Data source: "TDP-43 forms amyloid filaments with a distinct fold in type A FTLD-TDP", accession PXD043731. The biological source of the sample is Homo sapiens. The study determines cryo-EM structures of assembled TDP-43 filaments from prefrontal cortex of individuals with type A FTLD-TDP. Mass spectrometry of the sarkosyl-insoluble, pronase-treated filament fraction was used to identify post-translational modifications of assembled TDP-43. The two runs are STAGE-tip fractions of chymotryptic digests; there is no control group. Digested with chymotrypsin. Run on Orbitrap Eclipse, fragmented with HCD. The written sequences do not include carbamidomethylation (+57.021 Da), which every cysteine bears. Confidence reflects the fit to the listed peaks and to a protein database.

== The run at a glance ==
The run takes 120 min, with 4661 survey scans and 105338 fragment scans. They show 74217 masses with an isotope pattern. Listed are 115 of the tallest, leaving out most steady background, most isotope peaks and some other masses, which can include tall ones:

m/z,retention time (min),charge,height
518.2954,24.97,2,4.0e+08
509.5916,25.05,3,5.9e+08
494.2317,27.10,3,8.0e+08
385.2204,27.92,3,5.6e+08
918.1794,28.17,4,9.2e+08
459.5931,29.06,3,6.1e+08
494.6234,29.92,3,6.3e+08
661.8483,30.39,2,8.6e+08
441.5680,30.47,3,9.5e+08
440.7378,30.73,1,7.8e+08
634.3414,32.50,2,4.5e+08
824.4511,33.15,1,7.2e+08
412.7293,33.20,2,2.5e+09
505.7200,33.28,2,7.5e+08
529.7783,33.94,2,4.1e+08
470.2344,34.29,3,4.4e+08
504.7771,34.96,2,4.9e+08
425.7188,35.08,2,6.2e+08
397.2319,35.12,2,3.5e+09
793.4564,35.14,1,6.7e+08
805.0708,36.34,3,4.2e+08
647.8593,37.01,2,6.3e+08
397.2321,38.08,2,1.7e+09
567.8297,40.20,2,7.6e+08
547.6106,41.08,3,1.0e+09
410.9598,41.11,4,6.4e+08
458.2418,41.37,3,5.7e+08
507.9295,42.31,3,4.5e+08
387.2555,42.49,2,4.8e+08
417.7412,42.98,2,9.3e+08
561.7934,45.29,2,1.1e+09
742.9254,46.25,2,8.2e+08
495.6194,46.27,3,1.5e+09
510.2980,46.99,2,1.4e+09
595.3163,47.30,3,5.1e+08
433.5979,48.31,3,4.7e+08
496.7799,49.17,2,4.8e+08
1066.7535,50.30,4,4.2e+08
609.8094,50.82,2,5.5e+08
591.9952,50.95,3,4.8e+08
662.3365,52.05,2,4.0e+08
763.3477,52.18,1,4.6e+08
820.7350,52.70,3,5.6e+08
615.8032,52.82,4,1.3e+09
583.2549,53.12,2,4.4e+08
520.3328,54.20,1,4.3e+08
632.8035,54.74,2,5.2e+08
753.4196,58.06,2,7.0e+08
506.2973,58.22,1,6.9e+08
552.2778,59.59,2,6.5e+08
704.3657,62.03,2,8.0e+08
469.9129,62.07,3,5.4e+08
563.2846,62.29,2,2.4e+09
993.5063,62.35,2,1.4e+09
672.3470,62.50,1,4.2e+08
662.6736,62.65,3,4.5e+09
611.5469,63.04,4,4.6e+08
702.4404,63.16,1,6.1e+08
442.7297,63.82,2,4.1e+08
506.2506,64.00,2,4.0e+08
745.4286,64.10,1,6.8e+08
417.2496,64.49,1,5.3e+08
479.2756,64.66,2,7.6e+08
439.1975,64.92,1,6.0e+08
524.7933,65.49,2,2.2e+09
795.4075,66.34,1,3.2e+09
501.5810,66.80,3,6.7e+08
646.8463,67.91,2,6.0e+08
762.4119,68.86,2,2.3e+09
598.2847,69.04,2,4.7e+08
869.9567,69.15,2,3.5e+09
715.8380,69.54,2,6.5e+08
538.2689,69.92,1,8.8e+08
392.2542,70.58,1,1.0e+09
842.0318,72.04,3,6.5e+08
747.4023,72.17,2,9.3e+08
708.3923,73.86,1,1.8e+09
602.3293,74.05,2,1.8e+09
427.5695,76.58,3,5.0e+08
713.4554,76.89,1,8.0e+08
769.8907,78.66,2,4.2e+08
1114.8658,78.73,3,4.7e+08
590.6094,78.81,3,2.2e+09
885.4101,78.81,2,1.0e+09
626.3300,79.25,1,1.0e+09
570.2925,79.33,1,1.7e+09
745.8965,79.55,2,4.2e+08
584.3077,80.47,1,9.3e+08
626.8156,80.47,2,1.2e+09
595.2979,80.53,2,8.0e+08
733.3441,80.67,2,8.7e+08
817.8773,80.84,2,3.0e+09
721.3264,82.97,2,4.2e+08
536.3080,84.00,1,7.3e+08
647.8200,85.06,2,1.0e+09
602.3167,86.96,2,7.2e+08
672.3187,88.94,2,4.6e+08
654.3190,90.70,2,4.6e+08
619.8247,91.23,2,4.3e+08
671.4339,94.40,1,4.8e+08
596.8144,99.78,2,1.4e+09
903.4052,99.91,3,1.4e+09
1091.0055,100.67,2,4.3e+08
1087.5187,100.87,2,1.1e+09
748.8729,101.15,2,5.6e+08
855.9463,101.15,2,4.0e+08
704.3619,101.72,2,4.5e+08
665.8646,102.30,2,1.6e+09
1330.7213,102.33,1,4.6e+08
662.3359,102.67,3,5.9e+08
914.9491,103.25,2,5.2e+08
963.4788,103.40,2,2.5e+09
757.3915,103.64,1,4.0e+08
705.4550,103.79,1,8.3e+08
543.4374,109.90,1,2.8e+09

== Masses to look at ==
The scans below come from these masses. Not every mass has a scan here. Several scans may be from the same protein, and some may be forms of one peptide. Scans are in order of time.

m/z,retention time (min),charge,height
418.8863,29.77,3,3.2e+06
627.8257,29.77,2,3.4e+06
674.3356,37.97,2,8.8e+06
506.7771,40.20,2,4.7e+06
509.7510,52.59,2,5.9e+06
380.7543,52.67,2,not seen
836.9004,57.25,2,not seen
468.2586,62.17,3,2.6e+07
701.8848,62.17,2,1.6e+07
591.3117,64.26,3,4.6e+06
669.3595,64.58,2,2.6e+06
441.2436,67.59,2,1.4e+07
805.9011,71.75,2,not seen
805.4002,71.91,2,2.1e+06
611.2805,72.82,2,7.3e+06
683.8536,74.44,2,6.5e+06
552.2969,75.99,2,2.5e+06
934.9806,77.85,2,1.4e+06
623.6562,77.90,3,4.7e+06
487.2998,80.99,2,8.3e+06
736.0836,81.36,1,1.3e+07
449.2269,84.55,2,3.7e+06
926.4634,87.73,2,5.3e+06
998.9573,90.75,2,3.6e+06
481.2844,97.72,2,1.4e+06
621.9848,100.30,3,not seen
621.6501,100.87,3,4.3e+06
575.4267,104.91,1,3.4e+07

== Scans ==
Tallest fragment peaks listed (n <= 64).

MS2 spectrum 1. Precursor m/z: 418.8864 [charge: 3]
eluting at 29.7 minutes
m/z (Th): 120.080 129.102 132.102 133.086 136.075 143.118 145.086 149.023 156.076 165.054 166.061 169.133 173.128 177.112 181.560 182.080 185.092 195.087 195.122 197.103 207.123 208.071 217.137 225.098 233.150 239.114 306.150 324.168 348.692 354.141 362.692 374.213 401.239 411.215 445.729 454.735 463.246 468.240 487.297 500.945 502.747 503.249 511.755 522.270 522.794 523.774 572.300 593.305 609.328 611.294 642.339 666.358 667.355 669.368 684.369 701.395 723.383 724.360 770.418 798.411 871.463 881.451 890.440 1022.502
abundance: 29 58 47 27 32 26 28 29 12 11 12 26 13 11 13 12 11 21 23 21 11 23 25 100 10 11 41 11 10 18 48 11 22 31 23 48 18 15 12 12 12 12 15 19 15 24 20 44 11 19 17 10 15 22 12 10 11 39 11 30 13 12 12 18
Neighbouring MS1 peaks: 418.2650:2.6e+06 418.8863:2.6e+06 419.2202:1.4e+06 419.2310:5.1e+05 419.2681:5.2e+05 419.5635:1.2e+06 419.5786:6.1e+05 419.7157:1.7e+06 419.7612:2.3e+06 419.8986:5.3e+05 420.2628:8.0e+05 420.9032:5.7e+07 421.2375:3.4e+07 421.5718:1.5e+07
Best candidate: SHETRLPSNTL
Conf.: very high, 99%
Source protein: DNA-dependent protein kinase catalytic subunit (PRKDC, P78527)
Assigned peaks: 132.102 (y1), 233.150 (y2), 225.098 (b2), 354.141 (b3), 611.294 (b5), 306.150 (b5 2+), 724.360 (b6), 362.692 (b6 2+), 411.215 (b7 2+), 454.735 (b8 2+), 1022.502 (b9), 511.755 (b9 2+), 890.440 (b8-H2O), 445.729 (b8-H2O 2+), 502.747 (b9-H2O 2+), 503.249 (b9-NH3 2+), 197.103 (a2)

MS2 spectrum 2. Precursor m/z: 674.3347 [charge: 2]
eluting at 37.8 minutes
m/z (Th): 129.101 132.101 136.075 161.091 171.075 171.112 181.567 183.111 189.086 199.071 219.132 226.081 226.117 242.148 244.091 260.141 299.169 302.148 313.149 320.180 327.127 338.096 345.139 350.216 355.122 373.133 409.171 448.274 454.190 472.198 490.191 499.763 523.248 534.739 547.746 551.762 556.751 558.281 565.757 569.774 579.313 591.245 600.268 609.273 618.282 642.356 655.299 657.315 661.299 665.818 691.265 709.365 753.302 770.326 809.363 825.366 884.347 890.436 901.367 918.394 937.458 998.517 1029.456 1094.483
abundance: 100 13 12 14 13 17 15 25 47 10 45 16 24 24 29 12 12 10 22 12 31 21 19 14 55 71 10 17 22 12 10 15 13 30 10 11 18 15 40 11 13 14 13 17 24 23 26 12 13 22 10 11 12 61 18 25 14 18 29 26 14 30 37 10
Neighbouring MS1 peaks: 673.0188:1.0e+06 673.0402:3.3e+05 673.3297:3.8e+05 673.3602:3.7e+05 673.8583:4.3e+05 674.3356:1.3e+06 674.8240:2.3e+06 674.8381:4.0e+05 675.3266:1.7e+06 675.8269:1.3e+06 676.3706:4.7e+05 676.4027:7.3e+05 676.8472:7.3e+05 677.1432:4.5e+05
Best candidate: DTQITKKMGYY
Conf.: high, 85%
Next best: something else - very low, 15%
Source protein: DNA-dependent protein kinase catalytic subunit (PRKDC, P78527)
Assigned peaks: 661.299 (y5), 890.436 (y7), 345.139 (b3), 199.071 (b2-H2O), 327.127 (b3-H2O), 189.086 (a2), 665.818 (prec-NH3 2+), 136.075 (imm Y)

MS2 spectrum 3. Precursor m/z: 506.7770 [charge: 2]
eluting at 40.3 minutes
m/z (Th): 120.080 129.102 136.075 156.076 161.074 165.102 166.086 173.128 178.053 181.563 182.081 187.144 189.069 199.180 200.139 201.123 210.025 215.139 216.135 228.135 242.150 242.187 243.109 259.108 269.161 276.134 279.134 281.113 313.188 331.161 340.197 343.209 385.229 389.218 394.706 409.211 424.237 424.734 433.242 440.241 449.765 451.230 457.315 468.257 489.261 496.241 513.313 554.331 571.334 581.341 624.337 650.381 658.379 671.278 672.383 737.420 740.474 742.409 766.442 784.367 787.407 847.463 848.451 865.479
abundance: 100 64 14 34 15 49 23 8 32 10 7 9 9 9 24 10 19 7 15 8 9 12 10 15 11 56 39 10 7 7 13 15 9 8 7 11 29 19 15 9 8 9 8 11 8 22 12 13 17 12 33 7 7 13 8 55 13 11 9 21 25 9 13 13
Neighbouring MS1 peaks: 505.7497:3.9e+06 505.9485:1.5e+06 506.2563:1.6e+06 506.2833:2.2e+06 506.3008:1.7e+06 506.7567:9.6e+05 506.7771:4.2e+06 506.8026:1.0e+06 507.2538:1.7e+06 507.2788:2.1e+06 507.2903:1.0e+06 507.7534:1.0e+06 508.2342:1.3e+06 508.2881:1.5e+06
Best candidate: FQLKSKDF
Conf.: very high, 99%
Source protein: DNA-dependent protein kinase catalytic subunit (PRKDC, P78527)
Assigned peaks: 166.086 (y1), 281.113 (y2), 409.211 (y3), 496.241 (y4), 624.337 (y5), 737.420 (y6), 865.479 (y7), 433.242 (y7 2+), 276.134 (b2), 389.218 (b3), 847.463 (b7), 424.237 (b7 2+), 848.451 (y7-NH3), 424.734 (y7-NH3 2+), 259.108 (b2-NH3), 331.161 (SKD internal), 457.315 (LKSK internal), 120.080 (imm F)

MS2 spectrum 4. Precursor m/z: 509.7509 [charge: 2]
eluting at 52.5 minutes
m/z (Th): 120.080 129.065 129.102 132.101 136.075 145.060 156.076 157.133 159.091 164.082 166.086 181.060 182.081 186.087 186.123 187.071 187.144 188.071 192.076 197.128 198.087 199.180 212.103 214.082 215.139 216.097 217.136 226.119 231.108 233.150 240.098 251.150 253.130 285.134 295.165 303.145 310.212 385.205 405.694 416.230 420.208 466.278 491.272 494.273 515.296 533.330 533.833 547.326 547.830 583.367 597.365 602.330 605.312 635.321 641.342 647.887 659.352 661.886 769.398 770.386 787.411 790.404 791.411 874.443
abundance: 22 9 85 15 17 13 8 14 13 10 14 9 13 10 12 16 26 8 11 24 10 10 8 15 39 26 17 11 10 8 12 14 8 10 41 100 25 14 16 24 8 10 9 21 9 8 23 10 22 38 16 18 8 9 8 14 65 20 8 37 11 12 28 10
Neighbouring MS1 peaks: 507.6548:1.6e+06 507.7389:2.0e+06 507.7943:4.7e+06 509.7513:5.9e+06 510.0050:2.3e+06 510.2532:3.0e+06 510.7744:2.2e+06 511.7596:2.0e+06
Best candidate: GSSQGSVIHF
Conf.: very high, 99%
Source protein: DNA-dependent protein kinase catalytic subunit (PRKDC, P78527)
Assigned peaks: 166.086 (y1), 303.145 (y2), 416.230 (y3), 515.296 (y4), 602.330 (y5), 659.352 (y6), 787.411 (y7), 874.443 (y8), 145.060 (b2), 285.134 (y2-H2O), 641.342 (y6-H2O), 769.398 (y7-H2O), 770.386 (y7-NH3), 385.205 (y7-H2O 2+), 214.082 (b3-H2O), 120.080 (imm F)

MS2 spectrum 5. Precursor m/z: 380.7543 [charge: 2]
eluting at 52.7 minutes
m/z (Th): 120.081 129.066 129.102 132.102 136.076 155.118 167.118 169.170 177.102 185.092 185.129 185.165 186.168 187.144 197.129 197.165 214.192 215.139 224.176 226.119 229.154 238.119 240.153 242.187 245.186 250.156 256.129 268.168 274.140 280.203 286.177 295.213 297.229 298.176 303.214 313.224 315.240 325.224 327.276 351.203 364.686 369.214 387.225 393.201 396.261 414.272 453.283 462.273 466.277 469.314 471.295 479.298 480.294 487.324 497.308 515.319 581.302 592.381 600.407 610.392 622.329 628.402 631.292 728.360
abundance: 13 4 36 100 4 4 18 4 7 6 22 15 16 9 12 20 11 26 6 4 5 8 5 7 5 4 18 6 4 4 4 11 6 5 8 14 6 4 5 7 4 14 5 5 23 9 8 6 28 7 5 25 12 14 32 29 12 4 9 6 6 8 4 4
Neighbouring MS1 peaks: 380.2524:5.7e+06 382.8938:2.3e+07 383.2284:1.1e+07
Best candidate: KLATTIL as its M+1 isotope
Conf.: very high, 99%
Source protein: DNA-dependent protein kinase catalytic subunit (PRKDC, P78527)
Assigned peaks: 132.102 (y1), 245.186 (y2), 242.187 (b2), 313.224 (b3), 414.272 (b4), 515.319 (b5), 628.402 (b6), 224.176 (b2-H2O), 295.213 (b3-H2O), 396.261 (b4-H2O), 497.308 (b5-H2O), 610.392 (b6-H2O), 214.192 (a2), 487.324 (a5), 600.407 (a6), 256.129 (ATT-H2O internal), 268.168 (LAT-H2O internal), 274.140 (ATT internal), 286.177 (LAT internal), 387.225 (LATT internal)

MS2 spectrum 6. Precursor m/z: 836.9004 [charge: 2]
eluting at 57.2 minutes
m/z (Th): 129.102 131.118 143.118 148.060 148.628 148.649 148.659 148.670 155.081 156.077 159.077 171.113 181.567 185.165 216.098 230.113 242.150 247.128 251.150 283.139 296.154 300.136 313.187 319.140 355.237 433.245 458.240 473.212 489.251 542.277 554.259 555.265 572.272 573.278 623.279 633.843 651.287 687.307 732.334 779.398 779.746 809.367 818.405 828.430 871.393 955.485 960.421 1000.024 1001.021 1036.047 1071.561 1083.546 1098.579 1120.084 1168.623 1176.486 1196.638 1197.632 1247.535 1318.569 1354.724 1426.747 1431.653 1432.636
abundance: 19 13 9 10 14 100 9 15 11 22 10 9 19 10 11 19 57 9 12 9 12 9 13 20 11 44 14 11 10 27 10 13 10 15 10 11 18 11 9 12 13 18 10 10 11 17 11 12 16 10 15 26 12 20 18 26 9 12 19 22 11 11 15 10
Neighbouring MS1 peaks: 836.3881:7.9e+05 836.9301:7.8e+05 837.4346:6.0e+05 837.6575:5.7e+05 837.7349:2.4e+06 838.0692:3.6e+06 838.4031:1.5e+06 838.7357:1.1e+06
Best candidate: LQLAASENNGGEGIHY
Conf.: very high, 99%
Source protein: DNA-dependent protein kinase catalytic subunit (PRKDC, P78527)
Assigned peaks: 319.140 (y2), 489.251 (y4), 732.334 (y7), 960.421 (y9), 1176.486 (y11), 1247.535 (y12), 1318.569 (y13), 1431.653 (y14), 242.150 (b2), 355.237 (b3)

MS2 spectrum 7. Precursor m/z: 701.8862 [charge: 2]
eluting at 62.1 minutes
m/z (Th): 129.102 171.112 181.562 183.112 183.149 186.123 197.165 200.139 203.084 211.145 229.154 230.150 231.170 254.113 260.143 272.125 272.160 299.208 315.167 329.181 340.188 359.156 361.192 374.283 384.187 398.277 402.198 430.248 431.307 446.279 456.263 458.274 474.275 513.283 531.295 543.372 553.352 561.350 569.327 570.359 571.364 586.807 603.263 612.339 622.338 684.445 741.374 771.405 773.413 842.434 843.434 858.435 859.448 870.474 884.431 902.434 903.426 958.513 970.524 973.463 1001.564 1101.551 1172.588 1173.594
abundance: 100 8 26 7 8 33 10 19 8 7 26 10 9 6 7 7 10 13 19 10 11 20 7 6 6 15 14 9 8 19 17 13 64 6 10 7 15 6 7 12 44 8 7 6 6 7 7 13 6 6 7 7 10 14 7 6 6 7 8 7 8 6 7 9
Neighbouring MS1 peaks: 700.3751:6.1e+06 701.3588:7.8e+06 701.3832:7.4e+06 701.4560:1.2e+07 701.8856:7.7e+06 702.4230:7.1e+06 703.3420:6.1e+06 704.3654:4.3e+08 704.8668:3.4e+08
Best candidate: AKDSPLETKMAVL
Conf.: very high, 99%
Source protein: DNA-dependent protein kinase catalytic subunit (PRKDC, P78527)
Assigned peaks: 231.170 (y2), 561.350 (y5), 1001.564 (y9), 200.139 (b2), 315.167 (b3), 402.198 (b4), 612.339 (b6), 741.374 (b7), 842.434 (b8), 970.524 (b9), 1101.551 (b10), 1172.588 (b11), 586.807 (b11 2+), 773.413 (y7-H2O), 183.112 (b2-NH3), 384.187 (b4-H2O), 1173.594 (b11 13C)

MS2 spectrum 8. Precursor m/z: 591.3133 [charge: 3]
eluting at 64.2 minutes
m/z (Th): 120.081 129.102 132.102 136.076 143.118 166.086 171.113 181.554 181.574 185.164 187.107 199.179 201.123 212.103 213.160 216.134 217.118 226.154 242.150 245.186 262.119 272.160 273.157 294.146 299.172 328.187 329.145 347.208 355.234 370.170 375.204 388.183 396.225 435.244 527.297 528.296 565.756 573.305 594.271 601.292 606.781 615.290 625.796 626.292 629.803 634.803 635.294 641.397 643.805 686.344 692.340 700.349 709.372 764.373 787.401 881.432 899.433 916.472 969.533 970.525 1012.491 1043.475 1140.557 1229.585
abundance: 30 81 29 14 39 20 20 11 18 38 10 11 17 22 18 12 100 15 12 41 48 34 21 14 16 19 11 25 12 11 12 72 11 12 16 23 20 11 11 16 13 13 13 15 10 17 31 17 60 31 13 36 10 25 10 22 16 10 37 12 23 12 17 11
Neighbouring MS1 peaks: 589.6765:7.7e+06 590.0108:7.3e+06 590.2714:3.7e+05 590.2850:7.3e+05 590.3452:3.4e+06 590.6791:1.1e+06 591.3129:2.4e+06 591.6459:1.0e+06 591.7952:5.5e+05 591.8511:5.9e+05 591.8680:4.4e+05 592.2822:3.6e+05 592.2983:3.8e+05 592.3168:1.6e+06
Best candidate: SGKDPNSKDNSVGIQLL
Conf.: very high, 99%
Source protein: DNA-dependent protein kinase catalytic subunit (PRKDC, P78527)
Assigned peaks: 132.102 (y1), 245.186 (y2), 273.157 (b3), 388.183 (b4), 1043.475 (b10), 565.756 (b11 2+), 1229.585 (b12), 615.290 (b12 2+), 643.805 (b13 2+), 700.349 (b14 2+), 764.373 (b15 2+), 355.234 (y3-H2O), 370.170 (b4-H2O), 606.781 (b12-NH3 2+), 634.803 (b13-H2O 2+), 635.294 (b13-NH3 2+), 299.172 (GIQ internal)

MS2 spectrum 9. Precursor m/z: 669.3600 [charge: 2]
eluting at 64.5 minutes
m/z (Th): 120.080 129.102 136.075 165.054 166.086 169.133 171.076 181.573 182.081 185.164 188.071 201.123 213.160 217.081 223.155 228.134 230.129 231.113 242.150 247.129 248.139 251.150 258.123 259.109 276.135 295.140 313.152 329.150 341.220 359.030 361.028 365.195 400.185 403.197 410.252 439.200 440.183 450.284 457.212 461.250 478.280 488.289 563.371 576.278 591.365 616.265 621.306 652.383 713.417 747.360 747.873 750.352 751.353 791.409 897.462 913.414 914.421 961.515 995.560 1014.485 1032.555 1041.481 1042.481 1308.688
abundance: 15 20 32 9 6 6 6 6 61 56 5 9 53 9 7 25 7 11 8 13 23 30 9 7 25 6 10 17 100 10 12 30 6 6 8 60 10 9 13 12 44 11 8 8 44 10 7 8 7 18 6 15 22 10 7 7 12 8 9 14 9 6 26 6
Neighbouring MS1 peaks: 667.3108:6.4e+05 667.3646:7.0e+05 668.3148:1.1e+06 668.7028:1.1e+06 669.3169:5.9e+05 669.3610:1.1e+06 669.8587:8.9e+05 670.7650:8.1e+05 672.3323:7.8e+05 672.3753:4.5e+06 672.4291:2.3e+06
Best candidate: LHNILPSQSTDL
Conf.: moderate, 70%
Next best: something else - very low, 30%
Source protein: DNA-dependent protein kinase catalytic subunit (PRKDC, P78527), if the peptide is right
Assigned peaks: 247.129 (y2), 747.360 (y7), 251.150 (b2), 365.195 (b3), 478.280 (b4), 591.365 (b5), 461.250 (b4-NH3), 223.155 (a2), 450.284 (a4), 563.371 (a5)

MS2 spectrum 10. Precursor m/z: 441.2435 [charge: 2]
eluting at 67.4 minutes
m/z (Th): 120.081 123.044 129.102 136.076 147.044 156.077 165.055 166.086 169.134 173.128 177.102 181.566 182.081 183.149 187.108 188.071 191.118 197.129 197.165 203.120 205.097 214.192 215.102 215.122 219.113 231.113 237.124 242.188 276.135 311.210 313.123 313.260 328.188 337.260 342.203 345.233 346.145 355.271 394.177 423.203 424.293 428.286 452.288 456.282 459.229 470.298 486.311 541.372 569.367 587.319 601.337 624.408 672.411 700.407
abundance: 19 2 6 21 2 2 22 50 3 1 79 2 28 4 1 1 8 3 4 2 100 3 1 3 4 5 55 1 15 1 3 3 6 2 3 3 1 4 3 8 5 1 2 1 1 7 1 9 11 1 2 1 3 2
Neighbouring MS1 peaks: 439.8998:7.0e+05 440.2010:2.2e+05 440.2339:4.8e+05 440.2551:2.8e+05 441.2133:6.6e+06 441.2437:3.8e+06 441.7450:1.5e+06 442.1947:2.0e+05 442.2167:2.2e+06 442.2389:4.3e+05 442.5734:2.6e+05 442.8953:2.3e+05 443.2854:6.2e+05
Best candidate: KILDVMY
Conf.: very high, 98%
Source protein: DNA-dependent protein kinase catalytic subunit (PRKDC, P78527)
Assigned peaks: 182.081 (y1), 313.123 (y2), 242.188 (b2), 355.271 (b3), 470.298 (b4), 569.367 (b5), 700.407 (b6), 337.260 (b3-H2O), 452.288 (b4-H2O), 214.192 (a2), 541.372 (a5), 672.411 (a6), 136.076 (imm Y)

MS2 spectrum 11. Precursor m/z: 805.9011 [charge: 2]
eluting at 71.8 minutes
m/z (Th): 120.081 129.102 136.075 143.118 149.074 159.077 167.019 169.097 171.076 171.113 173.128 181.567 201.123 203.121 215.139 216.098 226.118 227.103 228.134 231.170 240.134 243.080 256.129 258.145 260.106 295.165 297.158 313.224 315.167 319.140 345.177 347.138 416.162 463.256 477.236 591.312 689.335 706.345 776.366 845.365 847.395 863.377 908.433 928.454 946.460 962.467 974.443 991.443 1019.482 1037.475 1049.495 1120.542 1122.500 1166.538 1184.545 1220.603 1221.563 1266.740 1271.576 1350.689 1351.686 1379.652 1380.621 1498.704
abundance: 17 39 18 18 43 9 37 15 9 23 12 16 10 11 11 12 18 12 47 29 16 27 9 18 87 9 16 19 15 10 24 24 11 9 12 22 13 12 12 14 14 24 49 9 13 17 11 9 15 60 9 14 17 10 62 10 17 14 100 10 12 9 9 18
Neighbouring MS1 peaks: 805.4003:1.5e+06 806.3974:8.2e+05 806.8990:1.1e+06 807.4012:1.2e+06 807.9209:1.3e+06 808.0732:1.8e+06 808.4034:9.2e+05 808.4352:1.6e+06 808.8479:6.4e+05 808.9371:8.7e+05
Best candidate: MQSSVDNTKMVSAVL as its M+1 isotope
Conf.: high, 90%
Source protein: DNA-dependent protein kinase catalytic subunit (PRKDC, P78527)
Assigned peaks: 231.170 (y2), 1350.689 (y13), 260.106 (b2), 347.138 (b3), 991.443 (b9), 1122.500 (b10), 1221.563 (b11), 1379.652 (b13), 243.080 (b2-NH3), 416.162 (b4-H2O), 319.140 (a3), 1351.686 (y13 13C)

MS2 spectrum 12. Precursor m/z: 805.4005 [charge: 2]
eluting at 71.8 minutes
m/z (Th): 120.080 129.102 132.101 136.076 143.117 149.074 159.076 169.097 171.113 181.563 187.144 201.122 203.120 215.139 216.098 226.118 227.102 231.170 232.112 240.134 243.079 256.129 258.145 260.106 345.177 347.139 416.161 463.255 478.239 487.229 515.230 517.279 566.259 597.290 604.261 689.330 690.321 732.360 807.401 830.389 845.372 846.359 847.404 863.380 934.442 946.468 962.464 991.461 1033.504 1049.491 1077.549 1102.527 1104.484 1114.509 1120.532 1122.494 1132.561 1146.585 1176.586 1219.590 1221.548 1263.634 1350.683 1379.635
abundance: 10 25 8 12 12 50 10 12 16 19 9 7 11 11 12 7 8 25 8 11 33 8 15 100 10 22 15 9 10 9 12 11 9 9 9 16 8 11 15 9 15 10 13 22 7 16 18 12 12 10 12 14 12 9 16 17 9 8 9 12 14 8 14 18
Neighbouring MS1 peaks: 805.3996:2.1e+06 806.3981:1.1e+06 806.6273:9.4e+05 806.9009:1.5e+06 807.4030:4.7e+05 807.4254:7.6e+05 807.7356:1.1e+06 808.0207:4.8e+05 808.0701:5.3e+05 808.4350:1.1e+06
Best candidate: MQSSVDNTKMVSAVL
Conf.: very high, 99%
Source protein: DNA-dependent protein kinase catalytic subunit (PRKDC, P78527)
Assigned peaks: 132.101 (y1), 231.170 (y2), 1077.549 (y10), 1350.683 (y13), 260.106 (b2), 347.139 (b3), 991.461 (b9), 1122.494 (b10), 1221.548 (b11), 1379.635 (b13), 690.321 (b13 2+), 243.079 (b2-NH3), 416.161 (b4-H2O), 515.230 (b5-H2O), 487.229 (b9-H2O 2+), 1104.484 (b10-H2O), 232.112 (a2), 240.134 (VSA-H2O internal), 258.145 (VSA internal)

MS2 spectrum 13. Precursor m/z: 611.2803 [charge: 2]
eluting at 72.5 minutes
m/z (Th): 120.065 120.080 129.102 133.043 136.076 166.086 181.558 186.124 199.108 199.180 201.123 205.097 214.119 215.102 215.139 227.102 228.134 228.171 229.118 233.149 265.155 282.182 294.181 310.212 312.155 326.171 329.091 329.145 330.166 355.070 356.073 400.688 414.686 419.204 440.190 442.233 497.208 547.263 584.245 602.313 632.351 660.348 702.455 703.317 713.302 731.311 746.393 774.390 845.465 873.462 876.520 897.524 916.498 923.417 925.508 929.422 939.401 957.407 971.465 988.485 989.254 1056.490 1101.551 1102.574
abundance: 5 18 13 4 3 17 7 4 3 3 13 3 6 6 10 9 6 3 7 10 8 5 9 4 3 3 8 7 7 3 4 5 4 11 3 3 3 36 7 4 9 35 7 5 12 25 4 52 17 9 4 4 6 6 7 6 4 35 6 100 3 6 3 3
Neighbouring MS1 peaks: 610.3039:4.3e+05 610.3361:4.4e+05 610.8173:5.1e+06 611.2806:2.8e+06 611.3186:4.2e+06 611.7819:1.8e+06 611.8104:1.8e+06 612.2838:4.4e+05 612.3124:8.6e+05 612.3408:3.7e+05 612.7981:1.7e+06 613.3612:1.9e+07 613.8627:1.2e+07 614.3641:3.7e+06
Best candidate: NTSHGSFPEVF
Conf.: very high, 99%
Source protein: DNA-dependent protein kinase catalytic subunit (PRKDC, P78527)
Assigned peaks: 166.086 (y1), 265.155 (y2), 440.190 (b4), 497.208 (b5), 584.245 (b6), 731.311 (b7), 414.686 (b8 2+), 957.407 (b9), 713.302 (b7-H2O), 939.401 (b9-H2O), 703.317 (a7), 326.171 (PEV internal), 120.080 (imm F)

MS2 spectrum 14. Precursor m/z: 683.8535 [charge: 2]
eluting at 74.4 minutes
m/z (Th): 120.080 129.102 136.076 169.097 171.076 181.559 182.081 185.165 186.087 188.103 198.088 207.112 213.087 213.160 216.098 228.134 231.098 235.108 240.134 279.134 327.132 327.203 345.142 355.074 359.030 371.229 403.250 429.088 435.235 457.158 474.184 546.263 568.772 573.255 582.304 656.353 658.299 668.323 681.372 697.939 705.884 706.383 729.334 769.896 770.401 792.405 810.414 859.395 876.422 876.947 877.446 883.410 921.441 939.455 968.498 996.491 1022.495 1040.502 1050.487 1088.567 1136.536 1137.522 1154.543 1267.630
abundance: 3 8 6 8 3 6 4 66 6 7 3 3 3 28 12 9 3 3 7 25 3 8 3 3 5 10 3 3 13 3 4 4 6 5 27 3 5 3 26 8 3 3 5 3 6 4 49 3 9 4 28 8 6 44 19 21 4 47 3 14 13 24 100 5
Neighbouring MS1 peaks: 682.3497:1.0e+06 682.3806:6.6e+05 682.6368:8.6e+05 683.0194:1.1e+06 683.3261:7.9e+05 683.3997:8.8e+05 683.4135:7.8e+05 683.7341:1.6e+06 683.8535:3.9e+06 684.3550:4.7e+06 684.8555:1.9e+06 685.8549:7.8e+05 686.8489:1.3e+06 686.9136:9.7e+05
Best candidate: VINTEEVFRPY
Conf.: very high, 99%
Source protein: DNA-dependent protein kinase catalytic subunit (PRKDC, P78527)
Assigned peaks: 182.081 (y1), 279.134 (y2), 435.235 (y3), 582.304 (y4), 681.372 (y5), 810.414 (y6), 939.455 (y7), 1040.502 (y8), 1154.543 (y9), 1267.630 (y10), 213.160 (b2), 327.203 (b3), 1088.567 (b9), 792.405 (y6-H2O), 921.441 (y7-H2O), 1022.495 (y8-H2O), 1136.536 (y9-H2O), 1137.522 (y9-NH3), 568.772 (y9-H2O 2+), 668.323 (b6-H2O), 185.165 (a2), 188.103 (NT-CO internal), 198.088 (NT-H2O internal), 213.087 (TE-H2O internal), 216.098 (NT internal), 228.134 (IN internal), 231.098 (TE internal), 327.132 (NTE-H2O internal), 345.142 (NTE internal), 474.184 (NTEE internal), 120.080 (imm F), 136.076 (imm Y)

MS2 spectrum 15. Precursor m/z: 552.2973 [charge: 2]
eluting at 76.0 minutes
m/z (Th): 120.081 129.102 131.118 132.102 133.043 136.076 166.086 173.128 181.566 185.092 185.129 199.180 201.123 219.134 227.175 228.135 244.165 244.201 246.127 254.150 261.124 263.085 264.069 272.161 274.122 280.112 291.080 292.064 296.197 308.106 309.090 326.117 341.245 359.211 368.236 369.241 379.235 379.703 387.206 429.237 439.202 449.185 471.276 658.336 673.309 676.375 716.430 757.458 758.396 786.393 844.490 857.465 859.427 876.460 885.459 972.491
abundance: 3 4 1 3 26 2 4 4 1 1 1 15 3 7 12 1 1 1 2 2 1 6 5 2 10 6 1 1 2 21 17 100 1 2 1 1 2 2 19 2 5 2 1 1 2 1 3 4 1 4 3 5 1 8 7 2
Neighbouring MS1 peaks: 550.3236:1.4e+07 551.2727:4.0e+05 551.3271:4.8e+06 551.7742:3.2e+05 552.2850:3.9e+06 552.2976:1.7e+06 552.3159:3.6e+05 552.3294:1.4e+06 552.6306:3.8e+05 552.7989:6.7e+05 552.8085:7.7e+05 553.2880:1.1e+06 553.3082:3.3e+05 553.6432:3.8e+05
Best candidate: GGLCERLVSL
Conf.: high, 90%
Source protein: DNA-dependent protein kinase catalytic subunit (PRKDC, P78527)
Assigned peaks: 132.102 (y1), 219.134 (y2), 716.430 (y6), 876.460 (y7), 228.135 (b3), 673.309 (b6), 786.393 (b7), 885.459 (b8), 972.491 (b9), 201.123 (y2-H2O), 859.427 (y7-NH3), 758.396 (a7), 857.465 (a8), 133.043 (imm C(cam))

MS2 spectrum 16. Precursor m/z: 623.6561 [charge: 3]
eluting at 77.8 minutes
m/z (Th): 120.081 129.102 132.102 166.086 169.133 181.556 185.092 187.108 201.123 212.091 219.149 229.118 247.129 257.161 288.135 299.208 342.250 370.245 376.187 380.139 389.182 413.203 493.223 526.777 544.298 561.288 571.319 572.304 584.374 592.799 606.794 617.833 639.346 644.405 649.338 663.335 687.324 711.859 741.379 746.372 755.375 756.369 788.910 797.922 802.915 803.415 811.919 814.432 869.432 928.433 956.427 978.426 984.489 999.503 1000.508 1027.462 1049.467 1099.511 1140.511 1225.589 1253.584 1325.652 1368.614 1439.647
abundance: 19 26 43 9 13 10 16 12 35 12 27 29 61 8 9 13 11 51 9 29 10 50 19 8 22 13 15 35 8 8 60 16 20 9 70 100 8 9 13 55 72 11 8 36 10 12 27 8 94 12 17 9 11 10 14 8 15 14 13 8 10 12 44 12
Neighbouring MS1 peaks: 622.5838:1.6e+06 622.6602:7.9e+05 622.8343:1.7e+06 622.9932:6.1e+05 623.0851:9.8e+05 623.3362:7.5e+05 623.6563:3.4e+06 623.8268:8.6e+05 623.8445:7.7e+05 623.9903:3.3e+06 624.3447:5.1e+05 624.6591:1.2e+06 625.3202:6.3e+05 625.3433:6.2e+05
Best candidate: KGIAPGDERQCLPSLDL
Conf.: very high, 99%
Source protein: DNA-dependent protein kinase catalytic subunit (PRKDC, P78527)
Assigned peaks: 132.102 (y1), 247.129 (y2), 544.298 (y5), 299.208 (b3), 370.245 (b4), 639.346 (b7), 526.777 (b10 2+), 606.794 (b11 2+), 1325.652 (b12), 663.335 (b12 2+), 711.859 (b13 2+), 755.375 (b14 2+), 811.919 (b15 2+), 869.432 (b16 2+), 229.118 (y2-H2O), 376.187 (b8-NH3 2+), 746.372 (b14-H2O 2+), 802.915 (b15-H2O 2+), 342.250 (a4), 185.092 (PS internal), 201.123 (SL internal), 413.203 (PSLD internal), 803.415 (b15-H2O 2+ 13C)

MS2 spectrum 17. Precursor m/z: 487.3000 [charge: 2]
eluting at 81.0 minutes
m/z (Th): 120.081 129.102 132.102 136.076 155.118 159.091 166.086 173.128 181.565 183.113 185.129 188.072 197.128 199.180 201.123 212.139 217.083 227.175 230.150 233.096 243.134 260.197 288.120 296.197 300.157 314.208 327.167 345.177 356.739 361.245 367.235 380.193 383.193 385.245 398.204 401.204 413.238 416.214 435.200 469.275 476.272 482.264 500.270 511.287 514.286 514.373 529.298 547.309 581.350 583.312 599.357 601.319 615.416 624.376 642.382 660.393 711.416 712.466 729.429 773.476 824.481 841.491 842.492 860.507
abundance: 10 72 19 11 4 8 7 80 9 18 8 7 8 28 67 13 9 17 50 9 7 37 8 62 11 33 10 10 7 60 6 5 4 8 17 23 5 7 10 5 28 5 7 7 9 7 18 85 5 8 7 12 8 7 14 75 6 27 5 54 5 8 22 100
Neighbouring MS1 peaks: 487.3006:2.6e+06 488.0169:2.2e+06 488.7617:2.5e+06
Best candidate: ISLLADTKL
Conf.: very high, 99%
Source protein: DNA-dependent protein kinase catalytic subunit (PRKDC, P78527)
Assigned peaks: 132.102 (y1), 260.197 (y2), 361.245 (y3), 476.272 (y4), 547.309 (y5), 660.393 (y6), 773.476 (y7), 860.507 (y8), 201.123 (b2), 314.208 (b3), 842.492 (b8), 529.298 (y5-H2O), 642.382 (y6-H2O), 183.113 (b2-H2O), 296.197 (b3-H2O), 824.481 (b8-H2O), 413.238 (b8-NH3 2+), 173.128 (a2), 185.129 (LA internal), 199.180 (LL-CO internal), 212.139 (TK-H2O internal), 217.083 (DT internal), 227.175 (LL internal), 230.150 (TK internal), 288.120 (ADT internal), 300.157 (LAD internal), 327.167 (DTK-H2O internal), 345.177 (DTK internal), 385.245 (SLLA internal), 401.204 (LADT internal), 416.214 (ADTK internal)

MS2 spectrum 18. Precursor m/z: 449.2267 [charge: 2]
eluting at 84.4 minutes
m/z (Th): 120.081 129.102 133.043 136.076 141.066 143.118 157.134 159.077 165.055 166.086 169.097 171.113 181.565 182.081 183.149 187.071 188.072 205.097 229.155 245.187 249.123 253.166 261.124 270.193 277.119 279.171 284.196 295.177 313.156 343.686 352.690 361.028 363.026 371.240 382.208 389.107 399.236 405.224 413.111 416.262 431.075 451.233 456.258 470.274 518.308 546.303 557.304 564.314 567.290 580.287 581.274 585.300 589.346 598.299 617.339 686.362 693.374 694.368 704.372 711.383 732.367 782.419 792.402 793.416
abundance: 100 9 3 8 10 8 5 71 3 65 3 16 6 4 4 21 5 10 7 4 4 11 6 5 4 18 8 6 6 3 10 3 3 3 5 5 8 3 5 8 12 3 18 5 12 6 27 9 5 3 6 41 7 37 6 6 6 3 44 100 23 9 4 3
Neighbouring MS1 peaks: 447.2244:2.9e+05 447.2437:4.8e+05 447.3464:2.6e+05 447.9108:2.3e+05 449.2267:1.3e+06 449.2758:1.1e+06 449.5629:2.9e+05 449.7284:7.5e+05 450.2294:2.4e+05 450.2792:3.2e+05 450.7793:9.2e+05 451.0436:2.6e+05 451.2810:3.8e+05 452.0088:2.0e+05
Best candidate: DALREFF
Conf.: very high, 99%
Source protein: DNA-dependent protein kinase catalytic subunit (PRKDC, P78527)
Assigned peaks: 166.086 (y1), 313.156 (y2), 598.299 (y4), 711.383 (y5), 782.419 (y6), 187.071 (b2), 456.258 (b4), 585.300 (b5), 732.367 (b6), 580.287 (y4-H2O), 581.274 (y4-NH3), 693.374 (y5-H2O), 567.290 (b5-H2O), 159.077 (a2), 557.304 (a5), 704.372 (a6), 249.123 (EF-CO internal), 270.193 (LR internal), 277.119 (EF internal), 399.236 (LRE internal), 470.274 (ALRE internal), 546.303 (LREF internal), 120.081 (imm F)

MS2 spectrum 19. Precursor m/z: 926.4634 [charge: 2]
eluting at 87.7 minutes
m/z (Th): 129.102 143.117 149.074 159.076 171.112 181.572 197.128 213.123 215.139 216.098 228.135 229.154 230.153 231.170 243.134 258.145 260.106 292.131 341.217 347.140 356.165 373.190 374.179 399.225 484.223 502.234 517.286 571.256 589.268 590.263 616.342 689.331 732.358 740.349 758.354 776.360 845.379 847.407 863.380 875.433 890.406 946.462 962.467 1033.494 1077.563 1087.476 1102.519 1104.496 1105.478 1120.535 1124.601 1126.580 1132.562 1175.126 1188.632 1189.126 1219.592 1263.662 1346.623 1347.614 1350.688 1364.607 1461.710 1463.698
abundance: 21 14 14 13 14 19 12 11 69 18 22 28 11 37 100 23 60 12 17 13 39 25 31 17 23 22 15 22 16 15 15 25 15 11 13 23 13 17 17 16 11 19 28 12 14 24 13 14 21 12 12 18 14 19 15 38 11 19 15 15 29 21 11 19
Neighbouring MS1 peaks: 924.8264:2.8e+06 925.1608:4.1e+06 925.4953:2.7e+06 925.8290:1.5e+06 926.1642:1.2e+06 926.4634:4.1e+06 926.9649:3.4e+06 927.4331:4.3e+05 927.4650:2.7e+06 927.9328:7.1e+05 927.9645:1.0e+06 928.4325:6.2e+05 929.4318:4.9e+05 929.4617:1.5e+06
Against scan 12, this peptide measures about 242.13 Da heavier. The peaks in common include scan 12's y2, y10 and y13. Moved by the same mass: that scan's b2 to 502.234 (b4 here), b3 to 589.268 (b5 here), b10 to 1364.607 (b12 here), b11 to 1463.698 (b13 here).
Best candidate: ELMQSSVDNTKMVSAVL
Conf.: very high, 99%
Source protein: DNA-dependent protein kinase catalytic subunit (PRKDC, P78527)
Assigned peaks: 231.170 (y2), 1077.563 (y10), 1263.662 (y12), 1350.688 (y13), 243.134 (b2), 374.179 (b3), 502.234 (b4), 589.268 (b5), 890.406 (b8), 1105.478 (b10), 1364.607 (b12), 1463.698 (b13), 732.358 (b13 2+), 1461.710 (y14-NH3), 356.165 (b3-H2O), 484.223 (b4-H2O), 571.256 (b5-H2O), 1087.476 (b10-H2O), 1346.623 (b12-H2O), 1347.614 (b12-NH3), 215.139 (a2), 143.117 (AV-CO internal), 159.076 (SA internal), 171.112 (AV internal), 216.098 (QS internal), 258.145 (VSA internal), 260.106 (MQ internal), 347.140 (MQS internal), 373.190 (LMQ internal)

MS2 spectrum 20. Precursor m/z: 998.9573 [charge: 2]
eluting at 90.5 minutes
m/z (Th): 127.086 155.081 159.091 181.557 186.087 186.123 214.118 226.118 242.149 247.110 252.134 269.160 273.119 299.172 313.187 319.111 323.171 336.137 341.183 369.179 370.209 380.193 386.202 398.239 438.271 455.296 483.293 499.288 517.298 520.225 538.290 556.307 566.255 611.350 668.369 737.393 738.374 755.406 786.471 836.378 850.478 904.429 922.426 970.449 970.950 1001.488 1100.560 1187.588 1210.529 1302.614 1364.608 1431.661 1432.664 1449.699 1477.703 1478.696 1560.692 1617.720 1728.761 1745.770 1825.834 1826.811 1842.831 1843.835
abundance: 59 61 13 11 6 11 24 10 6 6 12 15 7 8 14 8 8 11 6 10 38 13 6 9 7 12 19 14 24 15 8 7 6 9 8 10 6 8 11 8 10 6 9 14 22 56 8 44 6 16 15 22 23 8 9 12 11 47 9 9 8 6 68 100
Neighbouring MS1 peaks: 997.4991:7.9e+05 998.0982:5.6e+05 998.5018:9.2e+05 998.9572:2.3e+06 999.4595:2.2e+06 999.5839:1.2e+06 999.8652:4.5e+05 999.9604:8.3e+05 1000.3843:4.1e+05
Best candidate: GPPQGEEDSVPRDLPSWM
Conf.: very high, 99%
Source protein: DNA-dependent protein kinase catalytic subunit (PRKDC, P78527)
Assigned peaks: 336.137 (y2), 520.225 (y4), 904.429 (y7), 1001.488 (y8), 1100.560 (y9), 1187.588 (y10), 1302.614 (y11), 1431.661 (y12), 1560.692 (y13), 1617.720 (y14), 1745.770 (y15), 1842.831 (y16), 970.449 (y17 2+), 155.081 (b2), 252.134 (b3), 380.193 (b4), 566.255 (b6), 1364.608 (b13), 1477.703 (b14), 1728.761 (y15-NH3), 1825.834 (y16-NH3), 127.086 (a2), 1449.699 (a14), 186.087 (QG internal), 226.118 (PQ internal), 323.171 (PPQ internal), 159.091 (imm W), 970.950 (y17 2+ 13C), 1432.664 (y12 13C), 1478.696 (b14 13C), 1843.835 (y16 13C)

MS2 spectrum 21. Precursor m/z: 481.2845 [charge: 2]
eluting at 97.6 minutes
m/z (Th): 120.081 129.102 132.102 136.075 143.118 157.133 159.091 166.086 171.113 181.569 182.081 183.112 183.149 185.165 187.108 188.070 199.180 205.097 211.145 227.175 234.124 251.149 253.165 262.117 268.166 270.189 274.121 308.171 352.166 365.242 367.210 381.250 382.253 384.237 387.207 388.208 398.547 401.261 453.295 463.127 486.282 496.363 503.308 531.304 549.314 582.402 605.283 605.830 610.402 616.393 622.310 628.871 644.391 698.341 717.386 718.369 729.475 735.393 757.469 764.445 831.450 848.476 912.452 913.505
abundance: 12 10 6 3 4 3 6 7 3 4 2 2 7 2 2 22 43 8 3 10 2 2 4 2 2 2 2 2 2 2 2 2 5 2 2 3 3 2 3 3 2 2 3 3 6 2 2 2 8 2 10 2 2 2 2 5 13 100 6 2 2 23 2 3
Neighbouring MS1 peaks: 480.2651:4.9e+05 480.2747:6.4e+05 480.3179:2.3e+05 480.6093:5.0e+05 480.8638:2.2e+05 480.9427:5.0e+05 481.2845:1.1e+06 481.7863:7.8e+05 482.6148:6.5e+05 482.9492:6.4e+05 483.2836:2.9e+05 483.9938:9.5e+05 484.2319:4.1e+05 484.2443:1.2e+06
Best candidate: LIIRNFW
Conf.: very high, 99%
Source protein: DNA-dependent protein kinase catalytic subunit (PRKDC, P78527)
Assigned peaks: 205.097 (y1), 352.166 (y2), 622.310 (y4), 735.393 (y5), 848.476 (y6), 227.175 (b2), 496.363 (b4), 610.402 (b5), 757.469 (b6), 605.283 (y4-NH3), 718.369 (y5-NH3), 831.450 (y6-NH3), 199.180 (a2), 729.475 (a6), 234.124 (NF-CO internal), 262.117 (NF internal), 384.237 (IRN internal), 531.304 (IRNF internal), 120.081 (imm F), 159.091 (imm W)

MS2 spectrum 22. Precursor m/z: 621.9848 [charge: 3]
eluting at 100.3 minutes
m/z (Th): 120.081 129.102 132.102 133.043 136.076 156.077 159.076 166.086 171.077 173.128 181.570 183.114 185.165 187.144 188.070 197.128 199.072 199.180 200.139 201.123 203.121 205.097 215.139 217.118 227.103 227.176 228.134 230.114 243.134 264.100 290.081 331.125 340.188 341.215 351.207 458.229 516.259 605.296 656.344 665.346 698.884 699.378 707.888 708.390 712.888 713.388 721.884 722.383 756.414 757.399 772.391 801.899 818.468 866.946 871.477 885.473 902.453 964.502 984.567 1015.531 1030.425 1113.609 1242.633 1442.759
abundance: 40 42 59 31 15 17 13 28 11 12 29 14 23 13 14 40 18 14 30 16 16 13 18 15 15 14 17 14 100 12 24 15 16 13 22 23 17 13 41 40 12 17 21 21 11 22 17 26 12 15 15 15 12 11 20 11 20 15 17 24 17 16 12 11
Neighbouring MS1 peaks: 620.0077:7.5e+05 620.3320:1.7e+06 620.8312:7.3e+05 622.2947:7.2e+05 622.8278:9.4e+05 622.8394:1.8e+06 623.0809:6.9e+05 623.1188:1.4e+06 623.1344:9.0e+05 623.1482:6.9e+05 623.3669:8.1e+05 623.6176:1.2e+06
Best candidate: VMERKNILEESLCEL as its M+1 isotope
Conf.: very high, 99%
Source protein: DNA-dependent protein kinase catalytic subunit (PRKDC, P78527)
Assigned peaks: 132.102 (y1), 516.259 (b4), 871.477 (b7), 984.567 (b8), 1113.609 (b9), 1242.633 (b10), 665.346 (b11 2+), 1442.759 (b12), 721.884 (b12 2+), 801.899 (b13 2+), 243.134 (y2-H2O), 656.344 (b11-H2O 2+), 712.888 (b12-H2O 2+), 203.121 (a2), 341.215 (NIL internal), 133.043 (imm C(cam)), 713.388 (b12-H2O 2+ 13C), 722.383 (b12 2+ 13C)

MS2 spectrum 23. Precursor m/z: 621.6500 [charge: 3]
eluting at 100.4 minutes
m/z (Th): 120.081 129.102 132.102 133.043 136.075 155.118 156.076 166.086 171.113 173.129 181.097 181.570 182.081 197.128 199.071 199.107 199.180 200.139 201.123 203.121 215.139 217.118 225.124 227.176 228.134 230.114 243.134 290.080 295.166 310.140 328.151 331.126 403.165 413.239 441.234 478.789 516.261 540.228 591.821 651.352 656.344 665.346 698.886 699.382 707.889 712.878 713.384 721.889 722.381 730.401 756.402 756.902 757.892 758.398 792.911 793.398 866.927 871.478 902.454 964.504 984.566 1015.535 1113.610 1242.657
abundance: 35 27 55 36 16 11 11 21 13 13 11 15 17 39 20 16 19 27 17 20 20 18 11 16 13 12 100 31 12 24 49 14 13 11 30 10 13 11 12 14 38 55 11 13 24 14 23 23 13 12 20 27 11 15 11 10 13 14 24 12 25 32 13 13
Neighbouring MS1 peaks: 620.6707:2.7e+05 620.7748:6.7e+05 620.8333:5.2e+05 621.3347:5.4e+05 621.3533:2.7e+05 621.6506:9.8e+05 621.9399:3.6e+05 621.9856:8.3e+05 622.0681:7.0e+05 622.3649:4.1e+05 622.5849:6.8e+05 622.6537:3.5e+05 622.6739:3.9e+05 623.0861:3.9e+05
Best candidate: VMERKNILEESLCEL
Conf.: very high, 99%
Source protein: DNA-dependent protein kinase catalytic subunit (PRKDC, P78527)
Assigned peaks: 132.102 (y1), 516.261 (b4), 758.398 (b6), 871.478 (b7), 984.566 (b8), 1113.610 (b9), 1242.657 (b10), 665.346 (b11 2+), 721.889 (b12 2+), 243.134 (y2-H2O), 403.165 (y3-H2O), 656.344 (b11-H2O 2+), 712.878 (b12-H2O 2+), 793.398 (b13-NH3 2+), 203.121 (a2), 730.401 (a6), 133.043 (imm C(cam)), 713.384 (b12-H2O 2+ 13C)

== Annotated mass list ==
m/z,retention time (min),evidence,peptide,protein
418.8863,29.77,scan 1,SHETRLPSNTL,PRKDC
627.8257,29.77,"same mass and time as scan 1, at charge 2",SHETRLPSNTL,PRKDC
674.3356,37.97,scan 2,DTQITKKMGYY,PRKDC
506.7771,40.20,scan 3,FQLKSKDF,PRKDC
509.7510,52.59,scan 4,GSSQGSVIHF,PRKDC
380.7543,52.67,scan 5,KLATTIL as its M+1 isotope,PRKDC
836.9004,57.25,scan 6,LQLAASENNGGEGIHY,PRKDC
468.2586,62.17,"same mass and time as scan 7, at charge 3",AKDSPLETKMAVL,PRKDC
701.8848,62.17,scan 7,AKDSPLETKMAVL,PRKDC
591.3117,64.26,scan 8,SGKDPNSKDNSVGIQLL,PRKDC
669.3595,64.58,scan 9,LHNILPSQSTDL (uncertain),"PRKDC, if the peptide is right"
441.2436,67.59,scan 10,KILDVMY,PRKDC
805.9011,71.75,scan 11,MQSSVDNTKMVSAVL as its M+1 isotope,PRKDC
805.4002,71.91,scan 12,MQSSVDNTKMVSAVL,PRKDC
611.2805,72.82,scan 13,NTSHGSFPEVF,PRKDC
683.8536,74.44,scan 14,VINTEEVFRPY,PRKDC
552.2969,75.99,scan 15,GGLCERLVSL,PRKDC
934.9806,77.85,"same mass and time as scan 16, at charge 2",KGIAPGDERQCLPSLDL,PRKDC
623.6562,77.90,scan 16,KGIAPGDERQCLPSLDL,PRKDC
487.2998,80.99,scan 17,ISLLADTKL,PRKDC
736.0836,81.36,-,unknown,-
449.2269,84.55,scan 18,DALREFF,PRKDC
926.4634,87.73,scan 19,ELMQSSVDNTKMVSAVL,PRKDC
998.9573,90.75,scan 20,GPPQGEEDSVPRDLPSWM,PRKDC
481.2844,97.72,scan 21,LIIRNFW,PRKDC
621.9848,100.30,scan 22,VMERKNILEESLCEL as its M+1 isotope,PRKDC
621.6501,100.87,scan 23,VMERKNILEESLCEL,PRKDC
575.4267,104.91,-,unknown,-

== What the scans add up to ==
- Scans 1, 2, 3, 4, 5, 6, 7, 8, 10, 11, 12, 13, 14, 15, 16, 17, 18, 19, 20, 21, 22 and 23: 20 peptides of DNA-dependent protein kinase catalytic subunit (PRKDC, P78527). These scans cover residues 1489-1505, 1522-1531, 1544-1553, 1581-1597, 1617-1623, 1634-1646, 1662-1672, 1676-1684, 1834-1840, 1864-1881, 2109-2126, 2150-2160, 2169-2184, 2261-2277, 2330-2344, 2413-2420 and 2519-2536 of its 4128 residues. Scan 9 may belong here too.